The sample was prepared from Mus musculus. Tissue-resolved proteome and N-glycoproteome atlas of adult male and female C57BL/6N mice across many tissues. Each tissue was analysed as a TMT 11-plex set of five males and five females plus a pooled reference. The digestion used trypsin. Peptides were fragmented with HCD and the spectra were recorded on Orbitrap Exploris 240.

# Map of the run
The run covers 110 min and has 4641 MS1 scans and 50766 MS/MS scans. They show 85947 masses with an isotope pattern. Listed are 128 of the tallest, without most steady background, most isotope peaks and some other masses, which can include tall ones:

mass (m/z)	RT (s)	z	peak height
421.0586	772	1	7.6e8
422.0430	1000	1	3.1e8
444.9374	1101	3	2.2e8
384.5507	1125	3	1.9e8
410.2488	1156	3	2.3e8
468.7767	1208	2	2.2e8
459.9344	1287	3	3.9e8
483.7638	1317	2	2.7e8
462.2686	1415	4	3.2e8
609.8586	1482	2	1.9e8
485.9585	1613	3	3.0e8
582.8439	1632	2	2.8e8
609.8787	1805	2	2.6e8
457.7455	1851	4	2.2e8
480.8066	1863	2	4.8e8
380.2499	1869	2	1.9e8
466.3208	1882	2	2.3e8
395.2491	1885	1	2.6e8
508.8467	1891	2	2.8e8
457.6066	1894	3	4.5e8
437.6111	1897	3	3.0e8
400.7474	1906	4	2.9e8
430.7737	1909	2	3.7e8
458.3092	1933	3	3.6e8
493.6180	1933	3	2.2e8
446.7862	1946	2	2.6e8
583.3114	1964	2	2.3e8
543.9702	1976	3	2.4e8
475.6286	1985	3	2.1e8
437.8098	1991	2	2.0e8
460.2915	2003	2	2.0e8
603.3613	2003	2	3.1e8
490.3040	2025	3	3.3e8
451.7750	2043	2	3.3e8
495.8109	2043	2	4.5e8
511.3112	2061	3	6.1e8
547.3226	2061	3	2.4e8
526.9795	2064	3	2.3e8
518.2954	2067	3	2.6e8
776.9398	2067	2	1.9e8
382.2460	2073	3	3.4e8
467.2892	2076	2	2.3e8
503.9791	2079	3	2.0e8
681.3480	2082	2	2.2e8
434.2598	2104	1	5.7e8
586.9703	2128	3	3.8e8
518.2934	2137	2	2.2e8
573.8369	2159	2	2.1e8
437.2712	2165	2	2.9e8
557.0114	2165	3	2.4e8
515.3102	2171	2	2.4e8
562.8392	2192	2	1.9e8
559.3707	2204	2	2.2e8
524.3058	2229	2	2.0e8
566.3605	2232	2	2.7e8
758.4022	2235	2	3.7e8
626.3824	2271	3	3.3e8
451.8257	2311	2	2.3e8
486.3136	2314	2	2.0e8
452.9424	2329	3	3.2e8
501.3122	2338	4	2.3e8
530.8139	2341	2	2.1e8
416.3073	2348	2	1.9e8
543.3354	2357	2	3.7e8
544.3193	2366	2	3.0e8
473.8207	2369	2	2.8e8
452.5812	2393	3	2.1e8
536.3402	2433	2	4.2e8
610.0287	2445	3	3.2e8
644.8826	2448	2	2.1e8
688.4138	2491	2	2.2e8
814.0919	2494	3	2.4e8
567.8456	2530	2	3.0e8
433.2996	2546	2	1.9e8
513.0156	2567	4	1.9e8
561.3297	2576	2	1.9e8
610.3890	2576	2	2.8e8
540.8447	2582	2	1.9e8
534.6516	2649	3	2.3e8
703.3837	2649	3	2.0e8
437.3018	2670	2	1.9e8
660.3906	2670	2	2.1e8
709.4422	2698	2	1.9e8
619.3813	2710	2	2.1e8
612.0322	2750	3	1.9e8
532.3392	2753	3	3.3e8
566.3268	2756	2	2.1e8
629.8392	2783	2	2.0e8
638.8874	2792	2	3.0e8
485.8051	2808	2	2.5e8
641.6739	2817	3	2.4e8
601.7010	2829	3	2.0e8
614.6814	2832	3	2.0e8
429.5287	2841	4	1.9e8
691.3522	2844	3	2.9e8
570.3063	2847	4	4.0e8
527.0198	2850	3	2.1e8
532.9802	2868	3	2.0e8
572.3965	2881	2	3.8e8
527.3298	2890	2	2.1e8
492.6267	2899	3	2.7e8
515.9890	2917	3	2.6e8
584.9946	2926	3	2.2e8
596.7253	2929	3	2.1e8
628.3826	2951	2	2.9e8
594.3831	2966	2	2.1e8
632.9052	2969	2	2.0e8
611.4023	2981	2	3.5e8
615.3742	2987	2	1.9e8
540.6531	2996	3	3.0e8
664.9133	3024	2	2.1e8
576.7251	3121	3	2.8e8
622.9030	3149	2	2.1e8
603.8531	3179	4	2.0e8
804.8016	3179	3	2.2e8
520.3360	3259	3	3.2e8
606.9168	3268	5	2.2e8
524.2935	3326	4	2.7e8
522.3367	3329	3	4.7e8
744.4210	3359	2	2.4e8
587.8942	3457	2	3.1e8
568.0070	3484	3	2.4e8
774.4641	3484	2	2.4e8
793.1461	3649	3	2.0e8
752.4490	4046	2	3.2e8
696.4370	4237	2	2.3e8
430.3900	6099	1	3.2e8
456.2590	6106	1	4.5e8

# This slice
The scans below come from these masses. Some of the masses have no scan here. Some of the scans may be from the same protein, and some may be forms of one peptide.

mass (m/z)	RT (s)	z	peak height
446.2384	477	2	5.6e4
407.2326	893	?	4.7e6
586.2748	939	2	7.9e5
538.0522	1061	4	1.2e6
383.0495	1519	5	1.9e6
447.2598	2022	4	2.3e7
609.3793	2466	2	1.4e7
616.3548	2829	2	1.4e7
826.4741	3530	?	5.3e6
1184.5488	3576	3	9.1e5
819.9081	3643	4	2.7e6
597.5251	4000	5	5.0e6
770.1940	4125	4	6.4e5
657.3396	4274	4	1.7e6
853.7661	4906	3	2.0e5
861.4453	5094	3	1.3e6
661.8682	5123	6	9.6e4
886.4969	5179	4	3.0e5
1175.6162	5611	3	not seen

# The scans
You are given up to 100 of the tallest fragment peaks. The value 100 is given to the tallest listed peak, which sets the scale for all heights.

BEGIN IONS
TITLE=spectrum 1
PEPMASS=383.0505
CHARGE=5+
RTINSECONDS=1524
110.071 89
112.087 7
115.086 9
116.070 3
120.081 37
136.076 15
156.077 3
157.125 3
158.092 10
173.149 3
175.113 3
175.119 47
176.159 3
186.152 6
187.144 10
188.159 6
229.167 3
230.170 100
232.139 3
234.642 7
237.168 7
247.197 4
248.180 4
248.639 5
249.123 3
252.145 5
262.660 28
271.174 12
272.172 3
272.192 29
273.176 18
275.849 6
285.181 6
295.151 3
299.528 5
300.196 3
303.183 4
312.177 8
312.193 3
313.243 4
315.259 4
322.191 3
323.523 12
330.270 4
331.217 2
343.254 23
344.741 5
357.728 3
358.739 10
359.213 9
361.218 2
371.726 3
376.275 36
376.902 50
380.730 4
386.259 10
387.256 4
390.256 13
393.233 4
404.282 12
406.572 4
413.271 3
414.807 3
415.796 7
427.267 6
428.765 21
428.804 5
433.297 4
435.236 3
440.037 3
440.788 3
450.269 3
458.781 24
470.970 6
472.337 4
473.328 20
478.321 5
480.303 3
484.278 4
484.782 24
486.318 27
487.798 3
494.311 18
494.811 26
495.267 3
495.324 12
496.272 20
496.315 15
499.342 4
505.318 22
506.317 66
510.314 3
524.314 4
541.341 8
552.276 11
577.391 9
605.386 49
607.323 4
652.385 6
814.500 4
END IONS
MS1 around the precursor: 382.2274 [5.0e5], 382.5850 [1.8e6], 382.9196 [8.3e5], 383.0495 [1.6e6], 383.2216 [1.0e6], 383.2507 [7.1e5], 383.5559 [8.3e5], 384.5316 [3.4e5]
Peak assignments:
y1 376.275
y2 473.328
y2^2 237.168
y3^2 415.796
y4^2 472.337
b2^2 358.739
b3^2 427.267
b3^3 285.181
b4^2 484.782
b4^3 323.523
b5^3 361.218
b6^3 480.303
Imm-H 110.071
intact tag 230.170
Rank 1: (+229.16)-K(+229.16)EHDLK(+229.16)PK(+229.16) (probable, 95%)
Source protein: Large ribosomal subunit protein mL52 (Mrpl52, Q9D0Y8)

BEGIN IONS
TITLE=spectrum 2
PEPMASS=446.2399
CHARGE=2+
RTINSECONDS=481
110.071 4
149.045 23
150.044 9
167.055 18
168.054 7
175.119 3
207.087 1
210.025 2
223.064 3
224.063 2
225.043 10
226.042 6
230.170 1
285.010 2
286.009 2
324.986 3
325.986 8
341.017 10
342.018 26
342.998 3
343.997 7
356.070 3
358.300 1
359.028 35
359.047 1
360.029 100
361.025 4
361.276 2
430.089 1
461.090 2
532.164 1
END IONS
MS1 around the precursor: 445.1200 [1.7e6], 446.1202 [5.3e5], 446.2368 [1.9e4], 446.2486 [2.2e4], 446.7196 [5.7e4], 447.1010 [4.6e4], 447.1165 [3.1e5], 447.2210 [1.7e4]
Peak assignments: none
Rank 1: unidentified

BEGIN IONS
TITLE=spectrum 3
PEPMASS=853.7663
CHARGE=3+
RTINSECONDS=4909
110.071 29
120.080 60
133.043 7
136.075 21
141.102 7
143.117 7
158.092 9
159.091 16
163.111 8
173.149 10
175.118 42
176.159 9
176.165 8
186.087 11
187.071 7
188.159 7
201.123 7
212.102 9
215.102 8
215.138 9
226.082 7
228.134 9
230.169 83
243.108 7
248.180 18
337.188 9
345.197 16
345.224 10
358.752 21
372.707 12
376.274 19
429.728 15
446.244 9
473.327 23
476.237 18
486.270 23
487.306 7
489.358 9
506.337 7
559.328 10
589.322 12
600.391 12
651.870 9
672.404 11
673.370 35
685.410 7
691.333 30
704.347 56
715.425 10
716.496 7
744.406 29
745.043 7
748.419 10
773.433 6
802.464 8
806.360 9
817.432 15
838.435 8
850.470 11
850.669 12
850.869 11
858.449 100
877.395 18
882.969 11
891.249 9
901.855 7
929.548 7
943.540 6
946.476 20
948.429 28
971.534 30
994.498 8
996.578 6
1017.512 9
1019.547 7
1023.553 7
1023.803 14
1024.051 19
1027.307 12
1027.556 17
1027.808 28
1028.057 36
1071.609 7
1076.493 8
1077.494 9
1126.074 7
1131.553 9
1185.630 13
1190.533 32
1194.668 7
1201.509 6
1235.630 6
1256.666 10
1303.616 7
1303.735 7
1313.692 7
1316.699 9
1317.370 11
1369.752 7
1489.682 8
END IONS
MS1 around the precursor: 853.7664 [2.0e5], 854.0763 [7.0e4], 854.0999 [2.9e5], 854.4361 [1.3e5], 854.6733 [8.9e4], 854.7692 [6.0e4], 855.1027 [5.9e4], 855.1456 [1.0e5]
Peak assignments:
y1 175.118
y3 345.224
y5 691.333
y6 806.360
y7 877.395
y8 948.429
y9 1076.493
y10 1190.533
y11 1303.616
y13 1489.682
b2 446.244
b3 559.328
b4 673.370
b5 744.406
b6 858.449
b7 971.534
b9 1185.630
b10 1256.666
b11 1369.752
y1-17 158.092
a7 943.540
Imm-C(cam) 133.043
Imm-W 159.091
intact tag 230.169
y9 13C 1077.494
Rank 1: (+229.16)-ESLNANIVDAINQAADC(+57.02)WGIR (confident, 99%)
Source protein: Stomatin-like protein 2, mitochondrial (Stoml2, Q99JB2)

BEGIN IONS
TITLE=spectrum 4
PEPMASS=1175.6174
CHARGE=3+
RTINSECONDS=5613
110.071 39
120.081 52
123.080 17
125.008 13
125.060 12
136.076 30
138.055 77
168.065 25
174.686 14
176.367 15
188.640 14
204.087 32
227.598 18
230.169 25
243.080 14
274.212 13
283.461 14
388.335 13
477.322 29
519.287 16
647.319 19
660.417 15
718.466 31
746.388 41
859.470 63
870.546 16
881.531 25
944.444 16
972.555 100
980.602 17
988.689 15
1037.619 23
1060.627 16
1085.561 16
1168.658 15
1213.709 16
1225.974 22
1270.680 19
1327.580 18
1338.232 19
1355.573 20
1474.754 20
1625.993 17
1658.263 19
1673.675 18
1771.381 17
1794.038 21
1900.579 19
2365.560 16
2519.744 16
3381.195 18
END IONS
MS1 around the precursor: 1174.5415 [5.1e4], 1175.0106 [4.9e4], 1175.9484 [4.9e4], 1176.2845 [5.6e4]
Peak assignments:
y1^2 188.640
y2 477.322
y5 718.466
y6 881.531
y7 980.602
y8 1037.619
y9 1168.658
b4 647.319
b5 746.388
b6 859.470
b7 972.555
b10 1270.680
Imm-Y 136.076
intact tag 230.169
Rank 1: (+229.16)-DSNTVLLPSNPSDVTSMVAQAMGVYGALTK(+229.16) (probable, 90%)
Source protein: Stomatin-like protein 2, mitochondrial (Stoml2, Q99JB2)

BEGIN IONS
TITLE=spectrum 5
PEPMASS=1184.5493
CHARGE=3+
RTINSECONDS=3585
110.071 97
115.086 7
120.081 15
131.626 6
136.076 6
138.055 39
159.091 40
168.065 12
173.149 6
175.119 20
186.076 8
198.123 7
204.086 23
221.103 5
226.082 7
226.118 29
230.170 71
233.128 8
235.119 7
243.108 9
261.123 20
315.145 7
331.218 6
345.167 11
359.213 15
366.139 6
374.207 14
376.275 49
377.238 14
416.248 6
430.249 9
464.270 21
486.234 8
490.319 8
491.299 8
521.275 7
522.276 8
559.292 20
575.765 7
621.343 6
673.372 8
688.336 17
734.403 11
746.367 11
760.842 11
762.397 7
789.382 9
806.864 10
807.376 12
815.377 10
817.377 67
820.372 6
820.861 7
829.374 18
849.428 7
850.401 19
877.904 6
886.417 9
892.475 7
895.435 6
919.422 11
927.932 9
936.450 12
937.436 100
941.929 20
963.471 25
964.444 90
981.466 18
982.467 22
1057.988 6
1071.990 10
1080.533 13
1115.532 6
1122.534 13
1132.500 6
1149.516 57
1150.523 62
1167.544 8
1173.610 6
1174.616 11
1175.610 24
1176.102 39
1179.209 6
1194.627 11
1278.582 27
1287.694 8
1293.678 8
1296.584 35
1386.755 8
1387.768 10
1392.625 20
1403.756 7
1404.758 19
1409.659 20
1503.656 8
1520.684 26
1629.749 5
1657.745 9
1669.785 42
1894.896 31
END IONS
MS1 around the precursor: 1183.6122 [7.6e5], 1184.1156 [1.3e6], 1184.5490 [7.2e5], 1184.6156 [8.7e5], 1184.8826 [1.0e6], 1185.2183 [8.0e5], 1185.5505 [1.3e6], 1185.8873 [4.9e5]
Peak assignments:
y1 175.119
y3^2 226.118
y8 850.401
y9 937.436
y11 1149.516
y12 1296.584
y13 1409.659
y15 1669.785
y17 1894.896
b1 359.213
b2 430.249
b3 559.292
b4 688.336
b5 817.377
b6 964.444
b7 1150.523
b8 1278.582
b9 1392.625
b10 1520.684
b11 1657.745
b11^2 829.374
b12^2 877.904
b13^2 941.929
b15^2 1071.990
y4-17^2 261.123
y9-18 919.422
b10-17 1503.656
b11-18^2 820.372
b11-17^2 820.861
a1 331.218
a5 789.382
a6 936.450
a7 1122.534
a11 1629.749
int HP 235.119
int QN 243.108
int WQ 315.145
int PYI 374.207
int PQPY 486.234
int PYIF 521.275
Imm-H 110.071
Imm-F 120.081
Imm-Y 136.076
Imm-W 159.091
intact tag 230.170
Rank 1: (+229.16)-EAEEEFWQNQHPQPYIFPDSPGGTSFER (confident, 99%)
Source protein: NADH dehydrogenase [ubiquinone] 1 beta subcomplex subunit 9 (Ndufb9, Q9CQJ8)

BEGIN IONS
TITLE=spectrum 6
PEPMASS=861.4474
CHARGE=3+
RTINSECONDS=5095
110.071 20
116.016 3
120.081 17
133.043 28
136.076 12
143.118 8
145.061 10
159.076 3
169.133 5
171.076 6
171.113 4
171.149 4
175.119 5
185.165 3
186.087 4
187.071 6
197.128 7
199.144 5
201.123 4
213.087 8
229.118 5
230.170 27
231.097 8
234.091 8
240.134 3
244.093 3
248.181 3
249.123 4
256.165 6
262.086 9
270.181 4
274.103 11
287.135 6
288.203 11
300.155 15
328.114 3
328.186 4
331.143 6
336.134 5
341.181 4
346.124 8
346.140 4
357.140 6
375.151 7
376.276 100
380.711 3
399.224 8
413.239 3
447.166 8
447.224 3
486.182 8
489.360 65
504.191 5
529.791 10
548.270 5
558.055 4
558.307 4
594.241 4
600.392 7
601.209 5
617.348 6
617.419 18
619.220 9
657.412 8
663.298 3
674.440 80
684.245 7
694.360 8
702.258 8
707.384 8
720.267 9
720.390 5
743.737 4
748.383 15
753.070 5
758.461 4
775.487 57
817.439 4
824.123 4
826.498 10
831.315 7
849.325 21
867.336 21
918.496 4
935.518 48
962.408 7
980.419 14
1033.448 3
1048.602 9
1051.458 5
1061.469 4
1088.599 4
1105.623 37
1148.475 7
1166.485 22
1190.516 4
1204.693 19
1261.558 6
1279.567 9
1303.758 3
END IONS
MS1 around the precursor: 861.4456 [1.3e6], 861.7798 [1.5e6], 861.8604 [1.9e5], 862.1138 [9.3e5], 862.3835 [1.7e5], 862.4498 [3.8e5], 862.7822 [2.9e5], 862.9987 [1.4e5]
Peak assignments: none
Rank 1: unassigned

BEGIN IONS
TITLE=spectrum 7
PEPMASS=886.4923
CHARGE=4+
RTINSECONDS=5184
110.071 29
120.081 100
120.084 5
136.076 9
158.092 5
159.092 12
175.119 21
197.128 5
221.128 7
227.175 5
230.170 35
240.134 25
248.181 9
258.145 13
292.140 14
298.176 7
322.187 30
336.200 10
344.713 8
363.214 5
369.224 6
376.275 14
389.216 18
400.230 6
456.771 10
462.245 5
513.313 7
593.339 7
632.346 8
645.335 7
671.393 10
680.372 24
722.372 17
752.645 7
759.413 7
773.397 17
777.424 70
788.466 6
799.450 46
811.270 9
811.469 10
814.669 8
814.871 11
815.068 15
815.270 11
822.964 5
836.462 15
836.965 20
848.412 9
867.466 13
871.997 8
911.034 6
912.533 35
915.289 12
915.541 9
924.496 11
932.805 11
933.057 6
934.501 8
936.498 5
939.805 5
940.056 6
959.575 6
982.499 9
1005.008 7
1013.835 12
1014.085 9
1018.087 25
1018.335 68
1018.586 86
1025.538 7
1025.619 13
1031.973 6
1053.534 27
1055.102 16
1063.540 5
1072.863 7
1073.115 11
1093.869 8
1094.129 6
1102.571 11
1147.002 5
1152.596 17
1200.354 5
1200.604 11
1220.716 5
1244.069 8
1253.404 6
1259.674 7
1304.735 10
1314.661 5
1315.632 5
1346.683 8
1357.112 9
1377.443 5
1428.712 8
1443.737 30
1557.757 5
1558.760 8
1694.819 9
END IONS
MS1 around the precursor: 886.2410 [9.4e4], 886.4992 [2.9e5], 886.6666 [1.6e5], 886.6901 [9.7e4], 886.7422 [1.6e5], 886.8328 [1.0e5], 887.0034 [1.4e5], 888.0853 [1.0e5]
Peak assignments:
y1 175.119
y8 934.501
y9 1063.540
y10 1200.604
y11 1315.632
y12 1428.712
y13 1557.757
y14 1694.819
y19^2 1102.571
b4 671.393
b5 799.450
b6 912.533
b7 1025.619
b21^2 1304.735
y1-17 158.092
Imm-H 110.071
Imm-Y 136.076
intact tag 230.170
y13 13C 1558.760
Rank 1: (+229.16)-LVNDQIILVTPVTIVHEIDHESPLYALDR selected as M+1 (probable, 90%)
Source protein: Inward rectifier potassium channel 16 (Kcnj16, Q9Z307)

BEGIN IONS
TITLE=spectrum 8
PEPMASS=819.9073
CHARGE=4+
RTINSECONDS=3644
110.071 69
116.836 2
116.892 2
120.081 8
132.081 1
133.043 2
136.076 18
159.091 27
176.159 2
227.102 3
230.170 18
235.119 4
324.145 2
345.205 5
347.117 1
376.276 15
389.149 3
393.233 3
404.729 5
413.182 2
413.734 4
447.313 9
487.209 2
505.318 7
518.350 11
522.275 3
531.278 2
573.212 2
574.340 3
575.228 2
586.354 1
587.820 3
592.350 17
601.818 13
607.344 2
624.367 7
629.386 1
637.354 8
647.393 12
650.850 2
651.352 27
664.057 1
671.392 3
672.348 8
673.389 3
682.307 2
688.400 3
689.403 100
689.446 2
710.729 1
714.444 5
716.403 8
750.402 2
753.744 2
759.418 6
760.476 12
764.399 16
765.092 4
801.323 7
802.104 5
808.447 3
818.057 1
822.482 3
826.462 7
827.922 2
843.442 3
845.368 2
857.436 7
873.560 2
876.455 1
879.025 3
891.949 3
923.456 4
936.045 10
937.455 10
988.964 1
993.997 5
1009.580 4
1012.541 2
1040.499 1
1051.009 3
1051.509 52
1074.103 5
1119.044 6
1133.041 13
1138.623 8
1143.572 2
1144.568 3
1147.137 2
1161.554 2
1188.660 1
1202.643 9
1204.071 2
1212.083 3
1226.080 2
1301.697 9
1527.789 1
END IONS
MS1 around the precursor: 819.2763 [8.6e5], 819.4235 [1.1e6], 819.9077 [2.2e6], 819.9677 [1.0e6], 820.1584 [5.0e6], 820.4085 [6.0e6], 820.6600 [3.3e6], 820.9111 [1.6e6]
Peak assignments:
y1 376.276
y2 505.318
y3 592.350
y4 689.403
y4^2 345.205
y5 826.462
y5^2 413.734
y6 1012.541
b1 393.233
b2 522.275
b3 682.307
b4 845.368
b5^2 601.818
b6 1301.697
b6^2 651.352
b8 1527.789
b8^2 764.399
b9^2 857.436
b10^2 937.455
b11^2 993.997
b12^2 1051.509
b13^2 1133.041
b14^2 1226.080
y3-18 574.340
y4-18 671.392
y5-18 808.447
y5-18^2 404.729
int PE 227.102
int HP 235.119
int WH 324.145
int WC(+57.02) 347.117
int C(+57.02)LD 389.149
int PEW 413.182
int YWH 487.209
int PEWC(+57.02) 573.212
int WC(+57.02)LD 575.228
int PEWC(+57.02)LD 801.323
Imm-H 110.071
Imm-C(cam) 133.043
Imm-Y 136.076
Imm-W 159.091
intact tag 230.170
Rank 1: (+229.16)-YEC(+57.02)YK(+229.16)VPEWC(+57.02)LDYWHPSEK(+229.16) (confident, 99%)
Source protein: NADH dehydrogenase [ubiquinone] 1 beta subcomplex subunit 9 (Ndufb9, Q9CQJ8)
Apparently also in the isolation window: (+229.16)-AK(+229.16)PK(+229.16)EADESLNFEEQILEAAK(+229.16) [z=4] - y2 447.313, y3 518.350, y4 647.393, y5 760.476, y6 873.560

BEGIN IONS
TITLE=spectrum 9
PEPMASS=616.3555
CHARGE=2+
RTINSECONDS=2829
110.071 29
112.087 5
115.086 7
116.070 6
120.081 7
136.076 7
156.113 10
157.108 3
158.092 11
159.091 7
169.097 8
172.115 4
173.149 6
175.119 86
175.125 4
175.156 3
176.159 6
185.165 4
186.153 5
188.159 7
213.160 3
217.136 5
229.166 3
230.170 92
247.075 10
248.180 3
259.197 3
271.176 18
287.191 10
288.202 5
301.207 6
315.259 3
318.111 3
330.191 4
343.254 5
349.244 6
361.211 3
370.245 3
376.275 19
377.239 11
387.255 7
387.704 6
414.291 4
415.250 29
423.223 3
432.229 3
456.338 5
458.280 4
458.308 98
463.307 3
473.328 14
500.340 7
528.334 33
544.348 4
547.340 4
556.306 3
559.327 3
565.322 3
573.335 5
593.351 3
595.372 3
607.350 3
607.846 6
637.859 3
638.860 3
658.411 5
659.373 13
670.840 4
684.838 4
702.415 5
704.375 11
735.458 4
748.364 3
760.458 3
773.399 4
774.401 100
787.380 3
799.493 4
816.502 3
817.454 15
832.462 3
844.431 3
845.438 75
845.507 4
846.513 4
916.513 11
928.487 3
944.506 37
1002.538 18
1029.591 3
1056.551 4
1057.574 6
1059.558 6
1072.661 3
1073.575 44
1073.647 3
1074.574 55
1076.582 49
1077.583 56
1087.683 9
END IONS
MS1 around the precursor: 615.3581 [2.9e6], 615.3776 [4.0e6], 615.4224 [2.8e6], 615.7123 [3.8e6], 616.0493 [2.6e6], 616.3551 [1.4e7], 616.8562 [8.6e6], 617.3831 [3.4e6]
Peak assignments:
y1 175.119
y2 288.202
y4 458.308
y5 573.335
y6 704.375
y7 817.454
b1 287.191
b2 415.250
b3 528.334
b4 659.373
b5 774.401
b6 845.438
b7 944.506
y1-18 157.108
y1-17 158.092
y2-17 271.176
y3-17 370.245
y5-17 556.306
y8-17 928.487
a1 259.197
a2 387.255
a3 500.340
a7 916.513
parent-18^2 607.350
parent-17^2 607.846
int VI-28 185.165
int VI 213.160
int MD 247.075
int MDA 318.111
Imm-R-17 112.087
intact tag 230.170
Rank 1: (+229.16)-GQIMDAVIR (confident, 99%)
Source protein: Catechol O-methyltransferase (Comt, O88587)

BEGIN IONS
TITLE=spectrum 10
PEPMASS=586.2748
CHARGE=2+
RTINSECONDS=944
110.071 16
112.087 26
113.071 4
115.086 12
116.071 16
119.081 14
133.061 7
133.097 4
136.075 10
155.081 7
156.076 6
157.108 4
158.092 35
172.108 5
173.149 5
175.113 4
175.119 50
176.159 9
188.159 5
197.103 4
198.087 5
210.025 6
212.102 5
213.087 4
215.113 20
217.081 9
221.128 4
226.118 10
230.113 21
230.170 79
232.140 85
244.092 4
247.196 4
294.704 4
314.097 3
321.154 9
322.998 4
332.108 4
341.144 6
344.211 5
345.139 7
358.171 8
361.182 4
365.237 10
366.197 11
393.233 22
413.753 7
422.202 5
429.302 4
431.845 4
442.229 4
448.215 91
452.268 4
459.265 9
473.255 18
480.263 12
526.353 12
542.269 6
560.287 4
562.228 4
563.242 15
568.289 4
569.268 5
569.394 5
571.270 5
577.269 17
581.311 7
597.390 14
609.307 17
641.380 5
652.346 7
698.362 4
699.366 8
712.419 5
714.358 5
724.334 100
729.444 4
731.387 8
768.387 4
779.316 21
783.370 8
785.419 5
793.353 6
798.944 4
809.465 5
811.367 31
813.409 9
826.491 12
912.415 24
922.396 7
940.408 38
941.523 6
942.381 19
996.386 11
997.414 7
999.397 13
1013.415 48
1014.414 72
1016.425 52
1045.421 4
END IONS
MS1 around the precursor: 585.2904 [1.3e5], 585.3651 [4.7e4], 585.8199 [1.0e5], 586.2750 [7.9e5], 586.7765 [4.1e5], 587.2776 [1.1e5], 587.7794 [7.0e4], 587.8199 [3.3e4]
Peak assignments:
y1 175.119
y2 232.140
y3 361.182
y4 448.215
y5 563.242
y7 779.316
b1 393.233
b2 480.263
b3 609.307
b4 724.334
b5 811.367
b6 940.408
y1-18 157.108
y1-17 158.092
y2-17 215.113
b5-18 793.353
b6-18 922.396
a1 365.237
a2 452.268
a3 581.311
a5 783.370
a6 912.415
parent-18^2 577.269
int SE 217.081
int SED-18 314.097
int SED 332.108
Imm-R-17 112.087
Imm-Y 136.075
intact tag 230.170
Rank 1: (+229.16)-YSEDSEGR (confident, 99%)
Source protein: Inward rectifier potassium channel 16 (Kcnj16, Q9Z307)

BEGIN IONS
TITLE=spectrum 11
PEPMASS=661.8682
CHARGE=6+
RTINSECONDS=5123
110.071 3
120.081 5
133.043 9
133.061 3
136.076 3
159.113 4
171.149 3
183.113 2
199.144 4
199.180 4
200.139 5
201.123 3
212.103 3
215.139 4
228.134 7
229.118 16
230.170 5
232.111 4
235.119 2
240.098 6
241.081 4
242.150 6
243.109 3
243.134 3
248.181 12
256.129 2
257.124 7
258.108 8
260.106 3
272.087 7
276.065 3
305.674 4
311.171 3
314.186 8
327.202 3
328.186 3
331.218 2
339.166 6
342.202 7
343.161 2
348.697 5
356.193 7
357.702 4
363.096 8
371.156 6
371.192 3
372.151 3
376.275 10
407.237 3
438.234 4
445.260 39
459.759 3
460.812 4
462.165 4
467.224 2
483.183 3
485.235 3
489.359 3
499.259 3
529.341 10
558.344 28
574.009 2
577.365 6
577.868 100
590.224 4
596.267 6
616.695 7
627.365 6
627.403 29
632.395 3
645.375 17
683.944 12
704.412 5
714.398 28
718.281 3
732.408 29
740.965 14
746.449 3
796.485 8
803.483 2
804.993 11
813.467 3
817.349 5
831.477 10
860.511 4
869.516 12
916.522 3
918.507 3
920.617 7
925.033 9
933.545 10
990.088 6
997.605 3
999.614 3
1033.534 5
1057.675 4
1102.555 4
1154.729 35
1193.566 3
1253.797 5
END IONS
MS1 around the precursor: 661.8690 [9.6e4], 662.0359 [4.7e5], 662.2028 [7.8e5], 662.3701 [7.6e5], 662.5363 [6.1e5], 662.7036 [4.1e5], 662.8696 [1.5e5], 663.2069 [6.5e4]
Peak assignments: none
Rank 1: no reliable match

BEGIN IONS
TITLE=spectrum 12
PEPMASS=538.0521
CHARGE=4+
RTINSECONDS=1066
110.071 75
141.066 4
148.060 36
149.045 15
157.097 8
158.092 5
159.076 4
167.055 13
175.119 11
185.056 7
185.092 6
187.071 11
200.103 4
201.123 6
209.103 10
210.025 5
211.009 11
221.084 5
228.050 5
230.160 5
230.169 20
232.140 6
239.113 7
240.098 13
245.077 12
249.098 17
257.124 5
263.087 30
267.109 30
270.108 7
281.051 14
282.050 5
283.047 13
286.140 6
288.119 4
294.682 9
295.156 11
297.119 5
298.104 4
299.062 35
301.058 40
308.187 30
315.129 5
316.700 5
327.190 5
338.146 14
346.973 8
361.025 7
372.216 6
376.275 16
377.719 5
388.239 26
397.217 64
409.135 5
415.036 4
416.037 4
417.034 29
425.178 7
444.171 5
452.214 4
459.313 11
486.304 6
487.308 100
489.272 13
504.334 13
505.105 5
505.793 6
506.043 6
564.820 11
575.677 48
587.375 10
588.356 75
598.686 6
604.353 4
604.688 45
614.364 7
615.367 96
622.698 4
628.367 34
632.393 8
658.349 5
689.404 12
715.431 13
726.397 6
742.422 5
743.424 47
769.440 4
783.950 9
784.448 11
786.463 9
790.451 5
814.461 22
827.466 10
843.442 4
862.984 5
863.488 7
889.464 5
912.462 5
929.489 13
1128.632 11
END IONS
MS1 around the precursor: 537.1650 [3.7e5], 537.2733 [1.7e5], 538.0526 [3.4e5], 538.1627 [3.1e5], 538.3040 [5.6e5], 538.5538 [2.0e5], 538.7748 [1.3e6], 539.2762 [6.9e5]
Peak assignments:
y1 175.119
y8 1128.632
y8^2 564.820
y12^3 575.677
y13^3 604.688
y14^3 628.367
y15^4 505.793
b2 267.109
b3 338.146
b4 425.178
y1-17 158.092
b2-18 249.098
a2 239.113
Imm-H 110.071
intact tag 230.169
y15^4 13C 506.043
Rank 1: (+42.01)-SHASPAAK(+229.16)PSNSK(+229.16)NPR (probable, 90%)
Source protein: Peptidyl-prolyl cis-trans isomerase D (Ppid, Q9CR16)
Apparently also in the isolation window: (+229.16)-GTVQQADE [z=2] - y1 148.060, y2 263.087, b2 388.239, b3 487.308, b4 615.367, b5 743.424, b6 814.461, b7 929.489

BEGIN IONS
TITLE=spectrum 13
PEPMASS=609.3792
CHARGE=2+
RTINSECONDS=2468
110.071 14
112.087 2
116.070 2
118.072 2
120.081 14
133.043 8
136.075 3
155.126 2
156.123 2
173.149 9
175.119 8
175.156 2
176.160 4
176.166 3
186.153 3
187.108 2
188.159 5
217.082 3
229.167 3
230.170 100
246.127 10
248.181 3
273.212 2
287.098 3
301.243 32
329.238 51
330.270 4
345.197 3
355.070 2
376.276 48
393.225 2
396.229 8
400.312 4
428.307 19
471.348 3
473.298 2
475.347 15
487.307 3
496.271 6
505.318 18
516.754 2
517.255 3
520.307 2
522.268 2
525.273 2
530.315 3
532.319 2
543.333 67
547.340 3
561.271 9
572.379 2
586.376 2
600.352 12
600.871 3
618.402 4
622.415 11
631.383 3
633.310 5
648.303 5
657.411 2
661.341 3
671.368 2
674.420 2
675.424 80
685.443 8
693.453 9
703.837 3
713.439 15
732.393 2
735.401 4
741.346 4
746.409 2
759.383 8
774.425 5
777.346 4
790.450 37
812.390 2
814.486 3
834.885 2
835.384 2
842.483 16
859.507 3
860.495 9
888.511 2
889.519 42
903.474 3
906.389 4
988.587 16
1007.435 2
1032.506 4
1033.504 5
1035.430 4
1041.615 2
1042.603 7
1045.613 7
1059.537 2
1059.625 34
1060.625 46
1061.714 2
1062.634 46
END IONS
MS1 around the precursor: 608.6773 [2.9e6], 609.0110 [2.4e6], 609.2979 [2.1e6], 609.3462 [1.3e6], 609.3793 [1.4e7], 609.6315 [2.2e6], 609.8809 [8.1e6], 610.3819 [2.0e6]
Peak assignments:
y1 376.276
y2 505.318
y3 618.402
y4 675.424
y5 790.450
y6 889.519
b1 329.238
b2 428.307
b3 543.333
b4 600.352
b5 713.439
b6 842.483
y2-18 487.307
y4-18 657.411
a1 301.243
a2 400.312
a5 685.443
a6 814.486
parent-17^2 600.871
intact tag 230.170
Rank 1: (+229.16)-VVDGLEK(+229.16) (confident, 99%)
Source protein: Catechol O-methyltransferase (Comt, O88587)
Apparently also in the isolation window: (+229.16)-DTDSEEEIREAFR [z=3] - y1 175.119, y3 393.225, y4 522.268, b3 561.271, b4 648.303, b5 777.346, b6 906.389, b7 1035.430

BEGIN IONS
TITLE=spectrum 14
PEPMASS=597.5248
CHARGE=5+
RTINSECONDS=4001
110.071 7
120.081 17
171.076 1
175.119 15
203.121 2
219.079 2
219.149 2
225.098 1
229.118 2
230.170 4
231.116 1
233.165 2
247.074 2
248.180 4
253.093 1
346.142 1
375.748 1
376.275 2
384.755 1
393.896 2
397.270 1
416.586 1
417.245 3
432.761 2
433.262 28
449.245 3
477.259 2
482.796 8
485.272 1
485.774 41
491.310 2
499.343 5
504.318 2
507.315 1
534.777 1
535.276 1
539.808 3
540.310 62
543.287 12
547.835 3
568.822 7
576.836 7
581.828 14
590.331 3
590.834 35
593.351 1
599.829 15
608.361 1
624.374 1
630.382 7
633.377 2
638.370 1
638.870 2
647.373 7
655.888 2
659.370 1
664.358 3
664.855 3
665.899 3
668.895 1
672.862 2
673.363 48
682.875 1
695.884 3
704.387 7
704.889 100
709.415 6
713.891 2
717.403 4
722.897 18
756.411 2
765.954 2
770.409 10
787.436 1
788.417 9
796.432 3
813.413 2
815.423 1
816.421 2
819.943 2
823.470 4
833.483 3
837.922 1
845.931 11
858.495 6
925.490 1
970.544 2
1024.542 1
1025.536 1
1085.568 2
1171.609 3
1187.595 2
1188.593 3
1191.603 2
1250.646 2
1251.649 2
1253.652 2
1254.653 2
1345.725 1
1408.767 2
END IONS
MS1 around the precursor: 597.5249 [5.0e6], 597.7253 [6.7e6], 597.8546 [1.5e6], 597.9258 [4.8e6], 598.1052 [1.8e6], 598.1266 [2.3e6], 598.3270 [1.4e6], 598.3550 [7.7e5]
Peak assignments:
y1 175.119
y4 833.483
y4^2 417.245
y5 970.544
y5^2 485.774
y6 1085.568
y6^2 543.287
y7^2 599.829
y8 1345.725
y8^2 673.363
y8^3 449.245
y9^2 722.897
y10^2 788.417
y11^2 845.931
b2^2 375.748
b3^2 433.262
b4^2 482.796
b5^2 540.310
b6^2 590.834
b7^2 647.373
b8 1408.767
b8^2 704.889
b9^2 770.409
b10^2 819.943
y3-17 630.382
y5-17^2 477.259
y6-17^2 534.777
y8-18^2 664.358
y8-17^2 664.855
y9-18^2 713.891
b6-18^2 581.828
b7-18^2 638.370
b8-18^2 695.884
int MV-28 203.121
int DM-28 219.079
int DH-28 225.098
int LD 229.118
int MV 231.116
int DM 247.074
int DH 253.093
int DMV 346.142
int WK(+229.16)D 659.370
int DHWK(+229.16) 796.432
Imm-H 110.071
Imm-F 120.081
intact tag 230.170
y6-17^2 13C 535.276
b7-18^2 13C 638.870
Rank 1: (+229.16)-K(+229.16)YDVDTLDMVFLDHWK(+229.16)DR (confident, 99%)
Source protein: Catechol O-methyltransferase (Comt, O88587)

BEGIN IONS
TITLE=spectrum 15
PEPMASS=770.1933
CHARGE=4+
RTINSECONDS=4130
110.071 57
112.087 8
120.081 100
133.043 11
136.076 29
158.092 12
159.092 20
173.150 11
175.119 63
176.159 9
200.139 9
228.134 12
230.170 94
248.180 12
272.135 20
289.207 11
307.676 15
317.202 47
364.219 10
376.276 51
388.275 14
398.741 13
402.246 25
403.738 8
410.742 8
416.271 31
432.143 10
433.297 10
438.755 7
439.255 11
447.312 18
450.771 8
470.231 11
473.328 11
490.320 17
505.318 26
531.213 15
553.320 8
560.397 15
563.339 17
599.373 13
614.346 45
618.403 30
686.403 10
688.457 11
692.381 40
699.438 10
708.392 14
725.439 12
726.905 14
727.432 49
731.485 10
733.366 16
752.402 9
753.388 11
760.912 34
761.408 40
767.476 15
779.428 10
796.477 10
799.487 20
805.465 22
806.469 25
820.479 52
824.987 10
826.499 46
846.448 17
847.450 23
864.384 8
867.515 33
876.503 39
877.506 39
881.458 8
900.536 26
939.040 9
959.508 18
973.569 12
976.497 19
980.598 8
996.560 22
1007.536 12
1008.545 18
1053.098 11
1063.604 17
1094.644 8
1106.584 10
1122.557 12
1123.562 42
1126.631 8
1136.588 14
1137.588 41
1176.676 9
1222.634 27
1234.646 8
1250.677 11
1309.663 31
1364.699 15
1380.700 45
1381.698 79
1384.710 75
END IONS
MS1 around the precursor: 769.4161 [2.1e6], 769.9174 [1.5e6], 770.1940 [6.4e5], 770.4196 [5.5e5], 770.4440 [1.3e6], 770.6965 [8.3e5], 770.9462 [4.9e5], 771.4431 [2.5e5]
Peak assignments:
y1 175.119
y4 553.320
y7 820.479
y7^2 410.742
y10 1063.604
y11 1176.676
y12^2 767.476
y13^2 824.987
y15^2 939.040
y16^2 996.560
y17^2 1053.098
y18^2 1126.631
b4 614.346
b5 727.432
b6 826.499
b7 973.569
y1-17 158.092
a5 699.438
Imm-H 110.071
Imm-R-17 112.087
Imm-F 120.081
intact tag 230.170
Rank 1: (+229.16)-AQQGIVFLDEVDK(+229.16)IGSVPGIHQLR (confident, 99%)
Source protein: ATP-dependent clpX-like chaperone, mitochondrial (Clpx, Q9JHS4)
Apparently also in the isolation window: (+229.16)-SVFEIAMELNR [z=2] - y3 402.246, b2 416.271, b3 563.339, b4 692.381, y6 733.366, b5 805.465, y7 846.448, b6 876.503, b7 1007.536, y9 1122.557, b8 1136.588

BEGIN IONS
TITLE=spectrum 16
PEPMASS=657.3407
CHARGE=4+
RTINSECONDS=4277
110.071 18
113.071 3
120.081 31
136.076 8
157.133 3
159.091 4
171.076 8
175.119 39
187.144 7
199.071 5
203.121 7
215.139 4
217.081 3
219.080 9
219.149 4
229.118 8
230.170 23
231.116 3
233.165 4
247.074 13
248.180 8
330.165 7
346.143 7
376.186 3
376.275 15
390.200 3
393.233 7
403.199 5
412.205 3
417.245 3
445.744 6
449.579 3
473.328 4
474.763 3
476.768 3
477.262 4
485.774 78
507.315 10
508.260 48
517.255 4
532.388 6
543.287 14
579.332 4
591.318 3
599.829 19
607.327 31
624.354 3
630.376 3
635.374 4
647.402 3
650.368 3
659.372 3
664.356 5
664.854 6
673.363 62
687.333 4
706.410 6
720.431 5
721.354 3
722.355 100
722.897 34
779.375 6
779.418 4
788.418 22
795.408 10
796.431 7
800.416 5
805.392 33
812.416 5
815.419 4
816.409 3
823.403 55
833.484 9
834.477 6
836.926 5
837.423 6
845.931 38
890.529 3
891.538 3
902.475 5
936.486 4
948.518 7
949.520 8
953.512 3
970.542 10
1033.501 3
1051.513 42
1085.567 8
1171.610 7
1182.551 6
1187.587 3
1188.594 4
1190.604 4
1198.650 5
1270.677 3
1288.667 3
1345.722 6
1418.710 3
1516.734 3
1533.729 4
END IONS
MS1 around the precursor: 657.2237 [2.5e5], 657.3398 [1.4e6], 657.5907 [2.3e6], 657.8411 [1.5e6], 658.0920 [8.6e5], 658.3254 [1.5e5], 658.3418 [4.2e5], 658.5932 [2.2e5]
Against scan 14, this peptide measures about 357.25 Da lighter. Recurring here: that scan's y6, y6^2, y7^2, y8, y8^2, y9^2, y10^2 and y11^2. Moved by the same mass: scan 14's b8 to 1051.513 (b7 here).
Peak assignments:
y1 175.119
y3 647.402
y4 833.484
y4^2 417.245
y5 970.542
y5^2 485.774
y6 1085.567
y6^2 543.287
y7 1198.650
y7^2 599.829
y8 1345.722
y8^2 673.363
y9^2 722.897
y10^2 788.418
y11^2 845.931
y12^2 902.475
b1 393.233
b2 508.260
b3 607.327
b4 722.355
b5 823.403
b6 936.486
b7 1051.513
b8 1182.551
y3-17 630.376
y5-17 953.512
y5-18^2 476.768
y5-17^2 477.262
y7-17^2 591.318
y8-18^2 664.356
y8-17^2 664.854
y10-18^2 779.418
y11-18^2 836.926
y11-17^2 837.423
b5-18 805.392
b7-18 1033.501
a3 579.332
a5 795.408
int TL-28 187.144
int DT-18 199.071
int MV-28 203.121
int TL 215.139
int DT 217.081
int DM-28 219.080
int LD 229.118
int MV 231.116
int DM 247.074
int DTL 330.165
int DMV 346.143
int FLD 376.186
int WK(+229.16)D 659.372
int DHWK(+229.16) 796.431
Imm-H 110.071
Imm-F 120.081
Imm-Y 136.076
Imm-W 159.091
intact tag 230.170
Rank 1: (+229.16)-YDVDTLDMVFLDHWK(+229.16)DR (confident, 99%)
Source protein: Catechol O-methyltransferase (Comt, O88587)

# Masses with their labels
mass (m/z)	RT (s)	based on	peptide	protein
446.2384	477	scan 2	no label	-
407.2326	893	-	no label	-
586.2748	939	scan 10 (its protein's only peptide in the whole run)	(+229.16)-YSEDSEGR	Kcnj16 (rests on one peptide)
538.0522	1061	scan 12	(+42.01)-SHASPAAK(+229.16)PSNSK(+229.16)NPR	Ppid
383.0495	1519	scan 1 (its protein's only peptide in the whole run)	(+229.16)-K(+229.16)EHDLK(+229.16)PK(+229.16)	Mrpl52 (rests on one peptide)
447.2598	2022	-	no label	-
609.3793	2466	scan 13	(+229.16)-VVDGLEK(+229.16)	Comt
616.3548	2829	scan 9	(+229.16)-GQIMDAVIR	Comt
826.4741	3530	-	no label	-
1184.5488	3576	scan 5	(+229.16)-EAEEEFWQNQHPQPYIFPDSPGGTSFER	Ndufb9
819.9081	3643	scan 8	(+229.16)-YEC(+57.02)YK(+229.16)VPEWC(+57.02)LDYWHPSEK(+229.16)	Ndufb9
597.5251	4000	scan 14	(+229.16)-K(+229.16)YDVDTLDMVFLDHWK(+229.16)DR	Comt
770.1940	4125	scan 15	(+229.16)-AQQGIVFLDEVDK(+229.16)IGSVPGIHQLR	Clpx
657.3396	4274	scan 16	(+229.16)-YDVDTLDMVFLDHWK(+229.16)DR	Comt
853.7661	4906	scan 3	(+229.16)-ESLNANIVDAINQAADC(+57.02)WGIR	Stoml2
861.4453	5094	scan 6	no label	-
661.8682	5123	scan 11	no label	-
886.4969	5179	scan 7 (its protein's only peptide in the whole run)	(+229.16)-LVNDQIILVTPVTIVHEIDHESPLYALDR selected as M+1	Kcnj16 (rests on one peptide)
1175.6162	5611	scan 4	(+229.16)-DSNTVLLPSNPSDVTSMVAQAMGVYGALTK(+229.16)	Stoml2

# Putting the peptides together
- Scans 3 and 4: 2 peptides of Stomatin-like protein 2, mitochondrial (Stoml2, Q99JB2). These scans cover residues 151-171 and 292-321 of its 353 residues.
- Scans 5 and 8: 2 peptides of NADH dehydrogenase [ubiquinone] 1 beta subcomplex subunit 9 (Ndufb9, Q9CQJ8). These scans cover residues 66-112 of its 179 residues.
- Scans 7 and 10: 2 peptides of Inward rectifier potassium channel 16 (Kcnj16, Q9Z307). These scans cover residues 223-230 and 240-268 of its 419 residues.
- Scans 9, 13, 14 and 16: 4 peptides of Catechol O-methyltransferase (Comt, O88587). These scans cover residues 90-98, 172-189 and 246-252 of its 265 residues.